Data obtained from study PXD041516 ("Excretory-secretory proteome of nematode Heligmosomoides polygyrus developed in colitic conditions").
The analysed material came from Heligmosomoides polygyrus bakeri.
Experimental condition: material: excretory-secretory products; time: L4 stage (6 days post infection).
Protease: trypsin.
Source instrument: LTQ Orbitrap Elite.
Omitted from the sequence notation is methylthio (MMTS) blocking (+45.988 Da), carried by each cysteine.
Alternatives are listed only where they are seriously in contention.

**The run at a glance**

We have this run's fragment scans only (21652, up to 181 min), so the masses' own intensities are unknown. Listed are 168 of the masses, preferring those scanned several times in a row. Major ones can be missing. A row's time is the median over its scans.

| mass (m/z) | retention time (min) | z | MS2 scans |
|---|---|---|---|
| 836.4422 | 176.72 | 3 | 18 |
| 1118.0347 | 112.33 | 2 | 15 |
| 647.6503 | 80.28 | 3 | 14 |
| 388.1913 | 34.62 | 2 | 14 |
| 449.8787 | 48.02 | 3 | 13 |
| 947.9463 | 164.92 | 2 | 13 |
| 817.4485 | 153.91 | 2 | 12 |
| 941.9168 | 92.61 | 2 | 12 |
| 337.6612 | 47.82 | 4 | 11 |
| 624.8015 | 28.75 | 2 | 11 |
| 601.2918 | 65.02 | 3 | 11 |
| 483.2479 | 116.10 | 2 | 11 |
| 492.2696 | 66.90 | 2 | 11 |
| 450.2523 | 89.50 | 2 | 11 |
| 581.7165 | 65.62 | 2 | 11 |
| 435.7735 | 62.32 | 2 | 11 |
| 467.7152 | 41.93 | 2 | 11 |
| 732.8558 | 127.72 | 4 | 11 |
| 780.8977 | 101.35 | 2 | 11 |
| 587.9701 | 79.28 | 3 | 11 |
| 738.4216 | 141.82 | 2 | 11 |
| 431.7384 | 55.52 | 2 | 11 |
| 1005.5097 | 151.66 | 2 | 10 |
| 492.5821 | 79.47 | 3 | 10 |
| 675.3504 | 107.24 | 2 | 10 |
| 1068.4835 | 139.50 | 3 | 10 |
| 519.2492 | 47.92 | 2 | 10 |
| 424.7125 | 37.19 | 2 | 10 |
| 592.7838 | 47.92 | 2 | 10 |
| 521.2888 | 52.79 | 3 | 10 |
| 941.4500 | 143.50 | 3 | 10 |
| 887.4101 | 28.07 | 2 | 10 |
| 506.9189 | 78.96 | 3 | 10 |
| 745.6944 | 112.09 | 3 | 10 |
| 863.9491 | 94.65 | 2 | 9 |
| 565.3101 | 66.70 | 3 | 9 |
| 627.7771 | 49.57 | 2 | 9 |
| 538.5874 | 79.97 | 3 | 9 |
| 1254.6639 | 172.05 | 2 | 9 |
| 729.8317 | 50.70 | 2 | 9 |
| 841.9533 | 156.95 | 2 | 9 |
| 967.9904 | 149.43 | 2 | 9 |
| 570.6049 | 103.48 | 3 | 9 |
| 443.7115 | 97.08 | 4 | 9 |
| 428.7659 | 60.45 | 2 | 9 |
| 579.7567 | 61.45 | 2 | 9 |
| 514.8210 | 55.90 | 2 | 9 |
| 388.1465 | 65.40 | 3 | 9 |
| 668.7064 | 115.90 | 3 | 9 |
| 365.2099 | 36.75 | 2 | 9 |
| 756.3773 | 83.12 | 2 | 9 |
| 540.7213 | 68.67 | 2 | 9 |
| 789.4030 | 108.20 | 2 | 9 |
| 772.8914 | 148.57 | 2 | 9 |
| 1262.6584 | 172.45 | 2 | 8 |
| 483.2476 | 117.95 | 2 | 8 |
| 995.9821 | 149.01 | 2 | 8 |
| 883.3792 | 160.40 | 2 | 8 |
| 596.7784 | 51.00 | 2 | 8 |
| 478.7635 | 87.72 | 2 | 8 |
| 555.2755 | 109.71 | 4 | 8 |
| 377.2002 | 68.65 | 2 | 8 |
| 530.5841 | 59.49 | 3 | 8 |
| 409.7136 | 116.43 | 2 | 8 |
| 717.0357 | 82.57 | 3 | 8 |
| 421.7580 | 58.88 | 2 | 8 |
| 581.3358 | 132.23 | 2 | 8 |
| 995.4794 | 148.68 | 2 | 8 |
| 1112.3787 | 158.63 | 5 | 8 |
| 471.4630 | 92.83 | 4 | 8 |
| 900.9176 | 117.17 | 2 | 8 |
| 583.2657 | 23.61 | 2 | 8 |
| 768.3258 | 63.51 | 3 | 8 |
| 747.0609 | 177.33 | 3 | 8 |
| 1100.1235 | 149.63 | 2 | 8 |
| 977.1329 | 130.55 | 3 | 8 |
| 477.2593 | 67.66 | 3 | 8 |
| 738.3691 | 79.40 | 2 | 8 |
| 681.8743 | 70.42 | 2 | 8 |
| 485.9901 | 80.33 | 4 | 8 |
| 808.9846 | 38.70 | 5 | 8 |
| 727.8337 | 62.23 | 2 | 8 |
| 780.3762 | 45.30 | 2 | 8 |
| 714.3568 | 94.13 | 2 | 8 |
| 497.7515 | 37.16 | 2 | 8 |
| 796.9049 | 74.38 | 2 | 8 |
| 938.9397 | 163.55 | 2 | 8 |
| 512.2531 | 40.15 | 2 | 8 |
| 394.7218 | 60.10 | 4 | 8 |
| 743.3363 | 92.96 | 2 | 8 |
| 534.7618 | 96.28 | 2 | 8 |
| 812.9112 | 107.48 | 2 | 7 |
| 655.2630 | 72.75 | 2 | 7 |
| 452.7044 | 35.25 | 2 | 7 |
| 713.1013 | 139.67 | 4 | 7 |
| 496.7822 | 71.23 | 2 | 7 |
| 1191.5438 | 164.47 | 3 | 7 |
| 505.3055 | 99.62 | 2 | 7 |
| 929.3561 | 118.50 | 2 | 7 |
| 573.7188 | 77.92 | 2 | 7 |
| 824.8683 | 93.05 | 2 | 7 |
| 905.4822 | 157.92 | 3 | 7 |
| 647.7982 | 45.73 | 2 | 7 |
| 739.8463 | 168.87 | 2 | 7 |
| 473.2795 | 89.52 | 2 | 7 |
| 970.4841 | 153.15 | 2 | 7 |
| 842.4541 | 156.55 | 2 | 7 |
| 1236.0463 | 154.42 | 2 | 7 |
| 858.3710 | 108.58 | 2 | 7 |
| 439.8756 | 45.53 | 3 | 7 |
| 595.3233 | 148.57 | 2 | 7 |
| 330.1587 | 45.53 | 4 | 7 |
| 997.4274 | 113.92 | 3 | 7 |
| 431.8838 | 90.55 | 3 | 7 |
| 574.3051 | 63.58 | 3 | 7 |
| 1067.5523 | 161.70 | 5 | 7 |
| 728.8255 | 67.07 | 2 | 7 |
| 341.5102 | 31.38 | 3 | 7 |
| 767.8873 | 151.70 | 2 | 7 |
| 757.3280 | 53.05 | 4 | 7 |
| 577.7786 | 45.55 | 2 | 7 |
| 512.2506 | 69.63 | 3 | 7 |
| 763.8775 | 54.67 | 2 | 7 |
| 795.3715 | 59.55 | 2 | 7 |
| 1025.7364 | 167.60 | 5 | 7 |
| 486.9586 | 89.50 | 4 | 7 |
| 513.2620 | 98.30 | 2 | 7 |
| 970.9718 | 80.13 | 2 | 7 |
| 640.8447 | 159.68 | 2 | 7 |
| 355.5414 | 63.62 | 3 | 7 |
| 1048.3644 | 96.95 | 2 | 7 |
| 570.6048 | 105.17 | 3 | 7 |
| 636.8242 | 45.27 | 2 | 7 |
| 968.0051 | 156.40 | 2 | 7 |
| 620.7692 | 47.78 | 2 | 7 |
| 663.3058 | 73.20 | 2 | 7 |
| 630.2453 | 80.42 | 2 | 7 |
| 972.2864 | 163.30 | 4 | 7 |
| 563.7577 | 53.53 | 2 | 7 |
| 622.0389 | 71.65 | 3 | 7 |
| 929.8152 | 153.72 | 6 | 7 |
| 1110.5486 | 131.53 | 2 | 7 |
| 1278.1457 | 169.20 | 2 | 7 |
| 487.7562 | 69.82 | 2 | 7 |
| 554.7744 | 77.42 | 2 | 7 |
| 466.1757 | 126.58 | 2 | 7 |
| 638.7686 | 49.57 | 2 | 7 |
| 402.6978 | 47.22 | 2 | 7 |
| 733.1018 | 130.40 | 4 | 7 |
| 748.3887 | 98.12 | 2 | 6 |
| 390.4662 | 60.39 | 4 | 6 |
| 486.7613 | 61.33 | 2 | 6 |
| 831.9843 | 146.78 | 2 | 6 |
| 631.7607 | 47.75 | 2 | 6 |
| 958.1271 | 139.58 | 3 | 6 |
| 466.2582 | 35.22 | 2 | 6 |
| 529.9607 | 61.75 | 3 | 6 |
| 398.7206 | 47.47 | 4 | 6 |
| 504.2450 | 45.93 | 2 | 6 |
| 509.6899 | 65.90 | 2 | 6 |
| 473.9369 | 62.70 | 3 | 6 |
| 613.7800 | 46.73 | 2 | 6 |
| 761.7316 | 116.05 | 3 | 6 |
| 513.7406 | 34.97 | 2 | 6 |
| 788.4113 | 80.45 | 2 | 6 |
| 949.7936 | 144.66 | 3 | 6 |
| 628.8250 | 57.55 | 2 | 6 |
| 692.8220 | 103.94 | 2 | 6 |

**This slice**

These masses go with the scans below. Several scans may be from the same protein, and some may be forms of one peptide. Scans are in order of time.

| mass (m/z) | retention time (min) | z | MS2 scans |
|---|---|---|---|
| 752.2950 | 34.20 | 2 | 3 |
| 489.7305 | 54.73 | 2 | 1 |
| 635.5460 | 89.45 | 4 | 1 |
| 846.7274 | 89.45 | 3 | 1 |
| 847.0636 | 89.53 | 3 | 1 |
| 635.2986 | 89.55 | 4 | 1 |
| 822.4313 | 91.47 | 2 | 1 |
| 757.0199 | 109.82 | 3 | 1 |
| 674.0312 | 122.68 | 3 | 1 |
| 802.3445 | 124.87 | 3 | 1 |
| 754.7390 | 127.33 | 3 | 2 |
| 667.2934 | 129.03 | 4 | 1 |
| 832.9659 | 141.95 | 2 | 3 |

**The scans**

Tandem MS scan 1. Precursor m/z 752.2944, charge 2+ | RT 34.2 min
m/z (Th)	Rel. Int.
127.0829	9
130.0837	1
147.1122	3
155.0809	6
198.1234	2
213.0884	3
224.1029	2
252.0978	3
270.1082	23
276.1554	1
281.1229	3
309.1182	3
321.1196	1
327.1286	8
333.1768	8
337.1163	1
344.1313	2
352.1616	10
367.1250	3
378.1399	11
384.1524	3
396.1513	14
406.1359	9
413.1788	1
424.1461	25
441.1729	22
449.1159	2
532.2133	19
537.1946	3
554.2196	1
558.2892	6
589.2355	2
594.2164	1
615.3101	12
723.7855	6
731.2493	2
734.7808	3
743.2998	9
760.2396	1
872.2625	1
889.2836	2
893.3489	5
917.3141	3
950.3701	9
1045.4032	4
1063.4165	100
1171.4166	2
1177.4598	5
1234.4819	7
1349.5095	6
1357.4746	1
Top candidate: none found

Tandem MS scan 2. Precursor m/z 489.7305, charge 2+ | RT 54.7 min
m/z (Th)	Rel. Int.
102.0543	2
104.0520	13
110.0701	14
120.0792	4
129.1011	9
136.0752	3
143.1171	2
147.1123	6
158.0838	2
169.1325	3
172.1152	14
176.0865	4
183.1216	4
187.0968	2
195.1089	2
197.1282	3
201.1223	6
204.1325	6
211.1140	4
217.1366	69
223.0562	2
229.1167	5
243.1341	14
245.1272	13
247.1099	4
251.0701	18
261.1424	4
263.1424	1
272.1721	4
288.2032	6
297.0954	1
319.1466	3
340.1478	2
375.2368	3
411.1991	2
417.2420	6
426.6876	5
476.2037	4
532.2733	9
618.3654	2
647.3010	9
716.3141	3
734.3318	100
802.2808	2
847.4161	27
Top candidate: MLSDDELR
Confidence: 99%
Competing matches: nothing close
From: Tyrosinase_Cu-bd domain-containing protein (HPBE_LOCUS23943, A0A183GMM4)
Fragment assignments: imm E at 102.05 | imm M at 104.05 | int LS at 201.12 | a2 at 217.14 | int EL at 243.13 | y2 at 288.20 | y3 at 417.24 | y4 at 532.27 | y5 at 647.30 | y6-18 at 716.31 | y6 at 734.33 | y7 at 847.42

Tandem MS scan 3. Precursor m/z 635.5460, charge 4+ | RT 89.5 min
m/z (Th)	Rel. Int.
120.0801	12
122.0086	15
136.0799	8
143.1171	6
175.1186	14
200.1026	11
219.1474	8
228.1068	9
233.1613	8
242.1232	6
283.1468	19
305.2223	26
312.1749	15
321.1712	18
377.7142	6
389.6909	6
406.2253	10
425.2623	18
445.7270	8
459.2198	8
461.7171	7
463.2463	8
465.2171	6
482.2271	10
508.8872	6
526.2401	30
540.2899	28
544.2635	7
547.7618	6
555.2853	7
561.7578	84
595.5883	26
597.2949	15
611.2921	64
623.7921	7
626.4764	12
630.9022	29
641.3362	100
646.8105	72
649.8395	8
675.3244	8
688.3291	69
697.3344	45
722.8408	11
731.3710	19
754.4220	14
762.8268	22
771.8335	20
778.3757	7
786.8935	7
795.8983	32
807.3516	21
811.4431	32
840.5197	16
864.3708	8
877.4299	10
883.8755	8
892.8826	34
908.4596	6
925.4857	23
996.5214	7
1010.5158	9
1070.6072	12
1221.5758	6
Top candidate: SNWRPHGSEAVATCANGLTDIHR with an M+1 precursor
Confidence: 90%
Competing matches: nothing close
From: Sushi domain-containing protein (HPBE_LOCUS9434, A0A183FPB0)
Fragment assignments: y1 at 175.12 | y2 at 312.17 | y5(2+) at 321.17 | y6(2+) at 377.71 | b6(2+) at 389.69 | y7(2+) at 406.23 | y3 at 425.26 | b8(2+) at 461.72 | y8(2+) at 463.25 | b9(2+) at 526.24 | y4 at 540.29 | b4 at 544.26 | b10(2+) at 561.76 | b17(3+) at 595.59 | b11(2+) at 611.29 | y11(2+) at 623.79 | y5 at 641.34 | b12(2+) at 646.81 | b13-18(2+) at 688.33 | b13(2+) at 697.33 | y6 at 754.42 | b14-18(2+) at 762.83 | b14(2+) at 771.83 | b6 at 778.38 | b15(2+) at 807.35 | y7 at 811.44 | b16(2+) at 864.37 | b17-18(2+) at 883.88 | b17(2+) at 892.88 | y8-17 at 908.46 | y8 at 925.49 | y9 at 996.52 | b11 at 1221.58

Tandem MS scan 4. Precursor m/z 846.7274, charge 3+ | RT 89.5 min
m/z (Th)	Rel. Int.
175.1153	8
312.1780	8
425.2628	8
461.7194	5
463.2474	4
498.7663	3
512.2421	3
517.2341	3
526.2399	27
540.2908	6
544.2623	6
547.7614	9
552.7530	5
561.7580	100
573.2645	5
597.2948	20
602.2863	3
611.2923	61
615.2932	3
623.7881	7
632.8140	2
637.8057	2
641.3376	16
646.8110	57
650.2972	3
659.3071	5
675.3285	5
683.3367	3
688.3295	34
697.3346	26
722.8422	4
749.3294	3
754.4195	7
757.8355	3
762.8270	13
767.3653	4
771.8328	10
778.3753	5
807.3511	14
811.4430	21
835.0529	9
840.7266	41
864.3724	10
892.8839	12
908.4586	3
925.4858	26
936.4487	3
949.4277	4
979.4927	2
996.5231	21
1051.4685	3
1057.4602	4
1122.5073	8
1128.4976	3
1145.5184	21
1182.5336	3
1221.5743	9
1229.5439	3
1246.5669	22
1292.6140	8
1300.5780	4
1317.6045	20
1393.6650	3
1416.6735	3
Top candidate: SNWRPHGSEAVATCANGLTDIHR
Confidence: 99%
Competing matches: nothing close
From: Sushi domain-containing protein (HPBE_LOCUS9434, A0A183FPB0)
Fragment assignments: y2 at 312.18 | y3 at 425.26 | b8(2+) at 461.72 | y8(2+) at 463.25 | y9(2+) at 498.77 | b9-18(2+) at 517.23 | b9(2+) at 526.24 | y4 at 540.29 | b4 at 544.26 | b10-18(2+) at 552.75 | b10(2+) at 561.76 | y10(2+) at 573.26 | b11-18(2+) at 602.29 | b11(2+) at 611.29 | y11(2+) at 623.79 | b12-18(2+) at 637.81 | y5 at 641.34 | b12(2+) at 646.81 | y12-18(2+) at 650.30 | y12(2+) at 659.31 | b13-18(2+) at 688.33 | b13(2+) at 697.33 | y6 at 754.42 | b14-18(2+) at 762.83 | b14(2+) at 771.83 | b6 at 778.38 | b15(2+) at 807.35 | y7 at 811.44 | precursor-18(3+) at 840.73 | b16(2+) at 864.37 | b17(2+) at 892.88 | y8-17 at 908.46 | y8 at 925.49 | b18(2+) at 949.43 | y9-17 at 979.49 | y9 at 996.52 | b9 at 1051.47 | b20(2+) at 1057.46 | b10 at 1122.51 | y10-17 at 1128.50 | y10 at 1145.52 | b22(2+) at 1182.53 | b11 at 1221.57 | y11-17 at 1229.54 | y11 at 1246.57 | b12 at 1292.61 | y12-17 at 1300.58 | y12 at 1317.60 | b13 at 1393.67 | y13 at 1416.67

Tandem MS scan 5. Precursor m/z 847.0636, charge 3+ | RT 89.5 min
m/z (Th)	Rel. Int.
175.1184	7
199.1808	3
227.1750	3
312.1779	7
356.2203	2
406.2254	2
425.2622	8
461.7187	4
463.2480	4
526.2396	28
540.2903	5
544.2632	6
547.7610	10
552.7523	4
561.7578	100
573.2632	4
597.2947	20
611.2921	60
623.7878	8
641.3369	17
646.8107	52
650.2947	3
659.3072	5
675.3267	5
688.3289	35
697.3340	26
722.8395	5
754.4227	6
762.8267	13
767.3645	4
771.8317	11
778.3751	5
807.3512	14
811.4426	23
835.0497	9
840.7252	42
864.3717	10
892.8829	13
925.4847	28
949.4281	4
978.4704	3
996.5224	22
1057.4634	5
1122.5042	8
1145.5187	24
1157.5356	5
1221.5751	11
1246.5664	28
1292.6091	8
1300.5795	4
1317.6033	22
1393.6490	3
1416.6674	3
Top candidate: SNWRPHGSEAVATCANGLTDIHR with an M+1 precursor
Confidence: 99%
Competing matches: nothing close
From: Sushi domain-containing protein (HPBE_LOCUS9434, A0A183FPB0)
Fragment assignments: y1 at 175.12 | y2 at 312.18 | y7(2+) at 406.23 | y3 at 425.26 | b8(2+) at 461.72 | y8(2+) at 463.25 | b9(2+) at 526.24 | y4 at 540.29 | b4 at 544.26 | b10-18(2+) at 552.75 | b10(2+) at 561.76 | y10(2+) at 573.26 | b11(2+) at 611.29 | y11(2+) at 623.79 | y5 at 641.34 | b12(2+) at 646.81 | y12-18(2+) at 650.29 | y12(2+) at 659.31 | b13-18(2+) at 688.33 | b13(2+) at 697.33 | y6 at 754.42 | b14-18(2+) at 762.83 | b14(2+) at 771.83 | b6 at 778.38 | b15(2+) at 807.35 | y7 at 811.44 | precursor-18(3+) at 840.73 | b16(2+) at 864.37 | b17(2+) at 892.88 | y8 at 925.48 | b18(2+) at 949.43 | y9 at 996.52 | b20(2+) at 1057.46 | b10 at 1122.50 | y10 at 1145.52 | b11 at 1221.58 | y11 at 1246.57 | b12 at 1292.61 | y12-17 at 1300.58 | y12 at 1317.60 | b13 at 1393.65 | y13 at 1416.67

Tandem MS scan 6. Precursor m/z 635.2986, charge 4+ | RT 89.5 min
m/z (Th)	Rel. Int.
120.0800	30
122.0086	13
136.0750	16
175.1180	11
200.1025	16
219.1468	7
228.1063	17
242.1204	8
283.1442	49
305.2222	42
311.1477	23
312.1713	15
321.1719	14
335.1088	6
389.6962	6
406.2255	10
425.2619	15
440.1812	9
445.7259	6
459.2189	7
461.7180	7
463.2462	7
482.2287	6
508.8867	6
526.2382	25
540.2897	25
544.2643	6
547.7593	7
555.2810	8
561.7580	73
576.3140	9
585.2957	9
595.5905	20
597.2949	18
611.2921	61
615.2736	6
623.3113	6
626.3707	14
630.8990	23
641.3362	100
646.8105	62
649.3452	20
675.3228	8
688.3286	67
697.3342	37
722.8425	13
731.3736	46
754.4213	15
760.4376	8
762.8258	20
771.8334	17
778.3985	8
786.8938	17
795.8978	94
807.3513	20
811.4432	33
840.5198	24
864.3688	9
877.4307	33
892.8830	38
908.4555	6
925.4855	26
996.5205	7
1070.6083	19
The same neutral mass as scan 4, in a different charge state and at about the same time. Shared peaks include that scan's y3, y4, y5, y6, y7, y8, y8(2+) and y9.
Top candidate: SNWRPHGSEAVATCANGLTDIHR
Confidence: 99%
Competing matches: nothing close
From: Sushi domain-containing protein (HPBE_LOCUS9434, A0A183FPB0)
Fragment assignments: y1 at 175.12 | y5(2+) at 321.17 | y7(2+) at 406.23 | y3 at 425.26 | b8(2+) at 461.72 | y8(2+) at 463.25 | b9(2+) at 526.24 | y4 at 540.29 | b4 at 544.26 | b10(2+) at 561.76 | b17(3+) at 595.59 | b11(2+) at 611.29 | y11-17(2+) at 615.27 | b5-18 at 623.31 | y5 at 641.34 | b12(2+) at 646.81 | b13-18(2+) at 688.33 | b13(2+) at 697.33 | y6 at 754.42 | b14-18(2+) at 762.83 | b14(2+) at 771.83 | b15(2+) at 807.35 | y7 at 811.44 | b16(2+) at 864.37 | b17(2+) at 892.88 | y8-17 at 908.46 | y8 at 925.49 | y9 at 996.52

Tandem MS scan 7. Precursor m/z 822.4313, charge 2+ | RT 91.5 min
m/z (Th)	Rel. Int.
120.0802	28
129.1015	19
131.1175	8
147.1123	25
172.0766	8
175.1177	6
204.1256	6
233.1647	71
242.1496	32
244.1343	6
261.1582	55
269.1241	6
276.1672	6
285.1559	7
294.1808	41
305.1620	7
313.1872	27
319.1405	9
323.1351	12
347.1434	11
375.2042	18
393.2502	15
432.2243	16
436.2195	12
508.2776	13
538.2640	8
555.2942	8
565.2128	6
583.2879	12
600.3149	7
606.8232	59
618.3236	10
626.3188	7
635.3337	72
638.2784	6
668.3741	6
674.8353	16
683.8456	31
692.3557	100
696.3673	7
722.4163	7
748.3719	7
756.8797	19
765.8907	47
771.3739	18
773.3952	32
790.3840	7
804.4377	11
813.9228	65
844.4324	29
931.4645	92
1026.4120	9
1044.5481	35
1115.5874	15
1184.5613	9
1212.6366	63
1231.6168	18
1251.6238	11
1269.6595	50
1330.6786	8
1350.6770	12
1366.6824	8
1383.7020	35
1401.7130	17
Top candidate: LFNGPALSAHQDVFK
Confidence: 99%
Competing matches: nothing close
From: Fumarylacetoacetase (HPBE_LOCUS13719, A0A3P8DN73)
Fragment assignments: imm F at 120.08 | y1-18 at 129.10 | y1 at 147.11 | a2 at 233.16 | b2 at 261.16 | int NGP at 269.12 | y2 at 294.18 | int FNG at 319.14 | b3 at 375.20 | y3 at 393.25 | b4 at 432.22 | y4 at 508.28 | b6-17 at 583.29 | b6 at 600.31 | y11(2+) at 606.82 | y5-18 at 618.32 | y12(2+) at 635.33 | y13-17(2+) at 683.85 | y13(2+) at 692.36 | b7-17 at 696.37 | y14-18(2+) at 756.88 | y14(2+) at 765.89 | y6 at 773.40 | precursor-17(2+) at 813.92 | y7 at 844.43 | y8 at 931.46 | y9 at 1044.55 | y10 at 1115.59 | y11 at 1212.64 | b12 at 1251.62 | y12 at 1269.66 | b13 at 1350.68 | y13-17 at 1366.68 | y13 at 1383.70

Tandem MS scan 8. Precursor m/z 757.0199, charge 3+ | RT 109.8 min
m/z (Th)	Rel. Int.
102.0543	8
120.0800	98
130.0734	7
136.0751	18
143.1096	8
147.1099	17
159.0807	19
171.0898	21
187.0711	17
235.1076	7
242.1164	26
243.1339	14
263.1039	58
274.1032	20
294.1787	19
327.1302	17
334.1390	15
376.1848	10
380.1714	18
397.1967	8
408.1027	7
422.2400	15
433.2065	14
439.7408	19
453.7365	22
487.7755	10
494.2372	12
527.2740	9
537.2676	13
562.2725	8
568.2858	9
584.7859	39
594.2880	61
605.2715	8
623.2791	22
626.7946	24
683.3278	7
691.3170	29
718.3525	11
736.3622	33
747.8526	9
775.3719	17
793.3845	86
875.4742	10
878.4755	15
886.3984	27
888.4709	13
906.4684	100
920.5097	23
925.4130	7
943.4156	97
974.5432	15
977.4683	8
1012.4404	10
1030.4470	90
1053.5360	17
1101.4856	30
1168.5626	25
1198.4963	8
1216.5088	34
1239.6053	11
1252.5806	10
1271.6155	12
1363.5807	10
Top candidate: EIHNELGLFDASGEYGDQFK
Confidence: 99%
Competing matches: nothing close
From: KH domain-containing protein (HPBE_LOCUS7995, A0A183FL87)
Fragment assignments: a1 at 102.05 | imm F at 120.08 | imm Y at 136.08 | int DA at 187.07 | int FD-28 at 235.11 | b2 at 243.13 | int FD at 263.10 | int DAS at 274.10 | y2 at 294.18 | int FDA at 334.14 | int LFD at 376.18 | b7(2+) at 397.20 | y3 at 422.24 | int GLFD at 433.21 | b8(2+) at 453.74 | b4 at 494.24 | b9(2+) at 527.27 | y4 at 537.27 | b10(2+) at 584.79 | y5 at 594.29 | b5-18 at 605.27 | b5 at 623.28 | b13-18(2+) at 683.33 | b6-18 at 718.35 | b6 at 736.36 | b14-18(2+) at 747.85 | b7-18 at 775.37 | b7 at 793.38 | a8 at 878.48 | y7 at 886.40 | b8 at 906.47 | y8-18 at 925.41 | y8 at 943.42 | y9-18 at 1012.44 | y9 at 1030.45 | b9 at 1053.54 | y10 at 1101.49 | b10 at 1168.56 | y11-18 at 1198.50 | y11 at 1216.51 | b11 at 1239.61 | y12 at 1363.58

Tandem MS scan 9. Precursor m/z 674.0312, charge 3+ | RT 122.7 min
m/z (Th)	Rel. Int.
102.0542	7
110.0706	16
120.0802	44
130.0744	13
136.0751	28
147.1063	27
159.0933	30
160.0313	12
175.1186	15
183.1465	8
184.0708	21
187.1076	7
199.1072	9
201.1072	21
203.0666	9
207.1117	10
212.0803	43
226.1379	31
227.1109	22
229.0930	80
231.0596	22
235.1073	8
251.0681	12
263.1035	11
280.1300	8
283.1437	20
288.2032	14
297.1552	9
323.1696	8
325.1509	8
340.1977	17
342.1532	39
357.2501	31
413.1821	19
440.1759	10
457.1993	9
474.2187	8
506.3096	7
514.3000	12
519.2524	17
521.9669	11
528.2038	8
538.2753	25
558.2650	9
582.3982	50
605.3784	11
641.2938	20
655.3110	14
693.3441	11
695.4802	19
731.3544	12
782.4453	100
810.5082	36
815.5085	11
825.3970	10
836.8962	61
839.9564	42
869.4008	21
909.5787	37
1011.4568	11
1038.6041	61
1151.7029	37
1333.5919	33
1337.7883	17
Top candidate: NNIDPEWLEVDIPKPIK
Confidence: 99%
Competing matches: nothing close
From: KH domain-containing protein (HPBE_LOCUS7995, A0A183FL87)
Fragment assignments: imm E at 102.05 | imm W at 159.09 | b2 at 229.09 | b3-17 at 325.15 | y3 at 357.25 | int PEW at 413.18 | b4-17 at 440.18 | b4 at 457.20 | y5 at 582.40 | int PEWLE at 655.31 | y6 at 695.48 | y13(2+) at 782.45 | y7 at 810.51 | y14(2+) at 839.96 | y8 at 909.58 | y10 at 1151.70 | y11 at 1337.79

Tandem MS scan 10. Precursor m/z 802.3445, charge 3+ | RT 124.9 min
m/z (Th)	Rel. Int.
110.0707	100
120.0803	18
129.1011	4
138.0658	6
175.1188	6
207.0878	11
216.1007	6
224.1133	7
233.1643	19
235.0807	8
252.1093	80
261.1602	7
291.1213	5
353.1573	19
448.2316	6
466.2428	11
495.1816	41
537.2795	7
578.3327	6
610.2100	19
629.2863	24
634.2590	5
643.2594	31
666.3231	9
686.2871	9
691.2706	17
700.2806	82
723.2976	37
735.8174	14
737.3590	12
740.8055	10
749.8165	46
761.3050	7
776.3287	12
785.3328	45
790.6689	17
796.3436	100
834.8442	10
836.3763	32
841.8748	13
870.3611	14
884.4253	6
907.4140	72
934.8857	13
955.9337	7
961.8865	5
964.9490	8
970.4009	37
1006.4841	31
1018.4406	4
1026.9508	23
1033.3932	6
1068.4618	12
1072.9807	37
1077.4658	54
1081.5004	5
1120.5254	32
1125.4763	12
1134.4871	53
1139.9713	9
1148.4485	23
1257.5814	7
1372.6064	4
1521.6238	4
Top candidate: HNTIAEAFCDHNVAIIDGNCR
Confidence: 99%
Competing matches: nothing close
From: Sushi domain-containing protein (HPBE_LOCUS9434, A0A183FPB0)
Fragment assignments: imm H at 110.07 | imm F at 120.08 | y1 at 175.12 | a2 at 224.11 | b2-17 at 235.08 | b2 at 252.11 | b3 at 353.16 | b4-18 at 448.23 | b4 at 466.24 | y4 at 495.18 | b5 at 537.28 | y5 at 610.21 | b11-18(2+) at 634.26 | b11(2+) at 643.26 | b6 at 666.32 | b12-18(2+) at 691.27 | b12(2+) at 700.28 | y6 at 723.30 | b7 at 737.36 | b13-18(2+) at 740.81 | b13(2+) at 749.82 | y13(2+) at 761.31 | b14-18(2+) at 776.33 | b14(2+) at 785.33 | precursor-18(3+) at 796.34 | y14(2+) at 834.84 | y7 at 836.38 | b15(2+) at 841.87 | y15(2+) at 870.36 | b8 at 884.43 | y8 at 907.41 | y16(2+) at 934.89 | b17(2+) at 955.93 | y17-17(2+) at 961.89 | y17(2+) at 970.40 | y9 at 1006.48 | y18-17(2+) at 1018.44 | y18(2+) at 1026.95 | y19-18(2+) at 1068.46 | y19(2+) at 1077.47 | y10 at 1120.53 | y20-18(2+) at 1125.48 | y20(2+) at 1134.49 | b10 at 1148.45 | y11 at 1257.58 | y12 at 1372.61 | y13 at 1521.62

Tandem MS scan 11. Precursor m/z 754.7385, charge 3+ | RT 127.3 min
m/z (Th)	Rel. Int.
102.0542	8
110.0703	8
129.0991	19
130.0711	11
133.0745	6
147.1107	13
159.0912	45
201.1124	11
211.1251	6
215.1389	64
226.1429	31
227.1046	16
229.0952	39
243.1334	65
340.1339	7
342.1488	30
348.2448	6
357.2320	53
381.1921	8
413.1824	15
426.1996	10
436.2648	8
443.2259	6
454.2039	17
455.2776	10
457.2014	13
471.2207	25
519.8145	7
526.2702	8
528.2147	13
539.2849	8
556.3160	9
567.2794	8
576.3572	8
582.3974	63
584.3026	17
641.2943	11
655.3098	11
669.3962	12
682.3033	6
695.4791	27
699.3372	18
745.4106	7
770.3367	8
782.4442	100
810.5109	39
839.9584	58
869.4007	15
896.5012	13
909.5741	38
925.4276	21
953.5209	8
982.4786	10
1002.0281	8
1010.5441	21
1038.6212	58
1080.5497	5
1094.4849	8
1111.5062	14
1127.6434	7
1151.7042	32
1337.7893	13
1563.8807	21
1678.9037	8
Against scan 9, the neutral mass is about 242.12 Da heavier. Recurring here: scan 9's y5, y6, y7, y8, y10, y11, y13(2+) and y14(2+). Shifted by that mass: scan 9's b2 to 471.22 (b4 here), b4 to 699.34 (b6 here).
Top candidate: LENNIDPEWLEVDIPKPIK
Confidence: 99%
Competing matches: nothing close
From: KH domain-containing protein (HPBE_LOCUS7995, A0A183FL87)
Fragment assignments: imm E at 102.05 | y1 at 147.11 | imm W at 159.09 | a2 at 215.14 | int PE at 227.10 | int NN at 229.10 | b2 at 243.13 | y6(2+) at 348.24 | int PEW at 413.18 | a4 at 443.23 | int NNID at 457.20 | b4 at 471.22 | y9(2+) at 519.81 | int PEWL at 526.27 | b5-17 at 567.28 | y10(2+) at 576.36 | y5 at 582.40 | b5 at 584.30 | int PEWLE at 655.31 | y11(2+) at 669.40 | b6-17 at 682.30 | y6 at 695.48 | b6 at 699.34 | y13(2+) at 782.44 | y7 at 810.51 | y14(2+) at 839.96 | y15(2+) at 896.50 | y8 at 909.57 | b8 at 925.43 | y16(2+) at 953.52 | y17(2+) at 1010.54 | y9 at 1038.62 | b9-17 at 1094.48 | b9 at 1111.51 | y10 at 1151.70 | y11 at 1337.79 | y13 at 1563.88 | y14 at 1678.90

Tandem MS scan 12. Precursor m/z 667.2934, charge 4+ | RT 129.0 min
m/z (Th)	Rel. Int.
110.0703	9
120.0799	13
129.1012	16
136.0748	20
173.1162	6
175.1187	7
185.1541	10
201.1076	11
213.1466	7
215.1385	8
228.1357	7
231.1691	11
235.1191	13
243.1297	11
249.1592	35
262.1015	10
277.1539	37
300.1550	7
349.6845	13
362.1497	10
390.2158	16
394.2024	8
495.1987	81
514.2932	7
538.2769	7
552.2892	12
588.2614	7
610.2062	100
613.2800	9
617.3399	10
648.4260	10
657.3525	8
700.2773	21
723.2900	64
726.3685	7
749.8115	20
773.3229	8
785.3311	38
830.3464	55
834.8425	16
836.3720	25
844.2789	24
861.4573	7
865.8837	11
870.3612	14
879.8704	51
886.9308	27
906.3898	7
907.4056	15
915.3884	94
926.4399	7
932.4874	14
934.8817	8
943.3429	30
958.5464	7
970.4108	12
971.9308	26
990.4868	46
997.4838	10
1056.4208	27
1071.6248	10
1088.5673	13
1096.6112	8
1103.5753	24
Top candidate: YPHNTIAEAFCDHNVAIIDGNCR with an M+1 precursor
Confidence: 99%
Competing matches: nothing close
From: Sushi domain-containing protein (HPBE_LOCUS9434, A0A183FPB0)
Fragment assignments: imm H at 110.07 | imm F at 120.08 | imm Y at 136.07 | y1 at 175.12 | int TI at 215.14 | int PH at 235.12 | y6(2+) at 362.15 | b4-17 at 495.20 | y5 at 610.21 | b5 at 613.28 | y6 at 723.29 | b6 at 726.37 | b13(2+) at 773.32 | b14(2+) at 830.35 | y14(2+) at 834.84 | y7 at 836.37 | y15(2+) at 870.36 | b15(2+) at 879.87 | b16-18(2+) at 906.39 | y8 at 907.41 | b16(2+) at 915.39 | b8 at 926.44 | y16(2+) at 934.88 | y17(2+) at 970.41 | b17(2+) at 971.93 | b9 at 997.48

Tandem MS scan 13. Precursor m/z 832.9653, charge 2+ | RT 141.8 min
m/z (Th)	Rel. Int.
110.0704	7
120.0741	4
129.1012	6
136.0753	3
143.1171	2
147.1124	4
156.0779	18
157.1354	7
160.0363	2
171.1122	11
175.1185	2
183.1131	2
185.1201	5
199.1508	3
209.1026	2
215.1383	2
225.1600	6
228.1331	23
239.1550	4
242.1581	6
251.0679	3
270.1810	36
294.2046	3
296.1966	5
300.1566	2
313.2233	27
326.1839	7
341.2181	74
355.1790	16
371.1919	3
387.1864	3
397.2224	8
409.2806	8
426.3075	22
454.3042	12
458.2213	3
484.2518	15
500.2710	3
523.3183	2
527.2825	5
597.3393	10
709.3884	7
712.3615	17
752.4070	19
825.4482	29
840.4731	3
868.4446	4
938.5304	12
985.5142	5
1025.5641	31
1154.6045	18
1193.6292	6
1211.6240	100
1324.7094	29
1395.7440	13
Top candidate: IGVAIGESILDLSAVAH
Confidence: 99%
Competing matches: nothing close
From: Fumarylacetoacetase (HPBE_LOCUS13719, A0A3P8DN73)
Fragment assignments: imm H at 110.07 | a2 at 143.12 | y1 at 156.08 | b2 at 171.11 | y2-18 at 209.10 | int GVA at 228.13 | b3 at 270.18 | int IGE at 300.16 | a4 at 313.22 | y3 at 326.18 | b4 at 341.22 | int AIGE at 371.19 | int IGES at 387.19 | y4 at 397.22 | a5 at 426.31 | b5 at 454.30 | y5 at 484.25 | y6 at 597.34 | b8-18 at 709.39 | y7 at 712.36 | y8 at 825.45 | b9 at 840.47 | y9 at 938.53 | y10 at 1025.56 | y11 at 1154.60 | y12-18 at 1193.63 | y12 at 1211.62 | y13 at 1324.71 | y14 at 1395.74

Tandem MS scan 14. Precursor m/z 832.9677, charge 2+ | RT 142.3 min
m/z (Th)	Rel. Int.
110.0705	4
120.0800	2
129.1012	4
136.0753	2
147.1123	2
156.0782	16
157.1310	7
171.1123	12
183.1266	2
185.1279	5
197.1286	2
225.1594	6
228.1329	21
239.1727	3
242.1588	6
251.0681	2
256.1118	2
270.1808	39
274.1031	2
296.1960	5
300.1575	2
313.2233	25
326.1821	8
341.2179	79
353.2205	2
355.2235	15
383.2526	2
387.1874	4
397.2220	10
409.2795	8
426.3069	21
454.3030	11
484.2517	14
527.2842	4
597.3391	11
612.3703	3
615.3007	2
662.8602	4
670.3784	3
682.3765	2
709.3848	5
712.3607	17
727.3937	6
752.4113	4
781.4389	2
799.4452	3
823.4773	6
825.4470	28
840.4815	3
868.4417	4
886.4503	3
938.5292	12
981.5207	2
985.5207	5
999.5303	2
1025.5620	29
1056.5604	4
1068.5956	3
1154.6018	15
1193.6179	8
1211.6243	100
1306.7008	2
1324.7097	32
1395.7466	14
The same precursor as scan 13 and at about the same time. Shared peaks include that scan's y7, y8, y9, y10, y11, y12, y13 and y14.
Top candidate: IGVAIGESILDLSAVAH
Confidence: 99%
Competing matches: nothing close
From: Fumarylacetoacetase (HPBE_LOCUS13719, A0A3P8DN73)
Fragment assignments: imm H at 110.07 | y1 at 156.08 | b2 at 171.11 | int AI at 185.13 | int GVA at 228.13 | b3 at 270.18 | int GES at 274.10 | int IGE at 300.16 | a4 at 313.22 | y3 at 326.18 | b4 at 341.22 | int IGES at 387.19 | y4 at 397.22 | a5 at 426.31 | b5 at 454.30 | y5 at 484.25 | y6 at 597.34 | y13(2+) at 662.86 | b8-18 at 709.38 | y7 at 712.36 | b8 at 727.39 | y8 at 825.45 | b9 at 840.48 | y9 at 938.53 | y10 at 1025.56 | b11 at 1068.60 | y11 at 1154.60 | y12-18 at 1193.62 | y12 at 1211.62 | y13-18 at 1306.70 | y13 at 1324.71 | y14 at 1395.75

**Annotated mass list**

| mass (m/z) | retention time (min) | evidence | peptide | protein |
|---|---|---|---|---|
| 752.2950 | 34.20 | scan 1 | unknown | - |
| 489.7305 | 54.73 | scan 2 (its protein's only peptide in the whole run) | MLSDDELR | Tyrosinase_Cu-bd domain-containing protein (A0A183GMM4) (rests on one peptide) |
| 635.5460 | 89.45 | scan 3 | SNWRPHGSEAVATCANGLTDIHR with an M+1 precursor | Sushi domain-containing protein (A0A183FPB0) |
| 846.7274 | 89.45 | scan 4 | SNWRPHGSEAVATCANGLTDIHR | Sushi domain-containing protein (A0A183FPB0) |
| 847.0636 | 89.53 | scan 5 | SNWRPHGSEAVATCANGLTDIHR with an M+1 precursor | Sushi domain-containing protein (A0A183FPB0) |
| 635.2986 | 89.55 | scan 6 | SNWRPHGSEAVATCANGLTDIHR | Sushi domain-containing protein (A0A183FPB0) |
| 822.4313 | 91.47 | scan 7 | LFNGPALSAHQDVFK | Fumarylacetoacetase (A0A3P8DN73) |
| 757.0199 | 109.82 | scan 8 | EIHNELGLFDASGEYGDQFK | KH domain-containing protein (A0A183FL87) |
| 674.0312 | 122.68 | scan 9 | NNIDPEWLEVDIPKPIK | KH domain-containing protein (A0A183FL87) |
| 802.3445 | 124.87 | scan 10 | HNTIAEAFCDHNVAIIDGNCR | Sushi domain-containing protein (A0A183FPB0) |
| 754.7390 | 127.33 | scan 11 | LENNIDPEWLEVDIPKPIK | KH domain-containing protein (A0A183FL87) |
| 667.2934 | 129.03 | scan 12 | YPHNTIAEAFCDHNVAIIDGNCR with an M+1 precursor | Sushi domain-containing protein (A0A183FPB0) |
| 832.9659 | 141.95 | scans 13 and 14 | IGVAIGESILDLSAVAH | Fumarylacetoacetase (A0A3P8DN73) |

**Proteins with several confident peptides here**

- Scans 3, 4, 5, 6, 10 and 12: 3 peptides of Sushi domain-containing protein (HPBE_LOCUS9434, A0A183FPB0). These scans cover residues 82-104 and 147-169 of its 191 residues.
- Scans 7, 13 and 14: 2 peptides of Fumarylacetoacetase (HPBE_LOCUS13719, A0A3P8DN73). These scans cover residues 11-42 of its 385 residues.
- Scans 8, 9 and 11: 3 peptides of KH domain-containing protein (HPBE_LOCUS7995, A0A183FL87). These scans cover residues 113-132 and 145-163 of its 364 residues.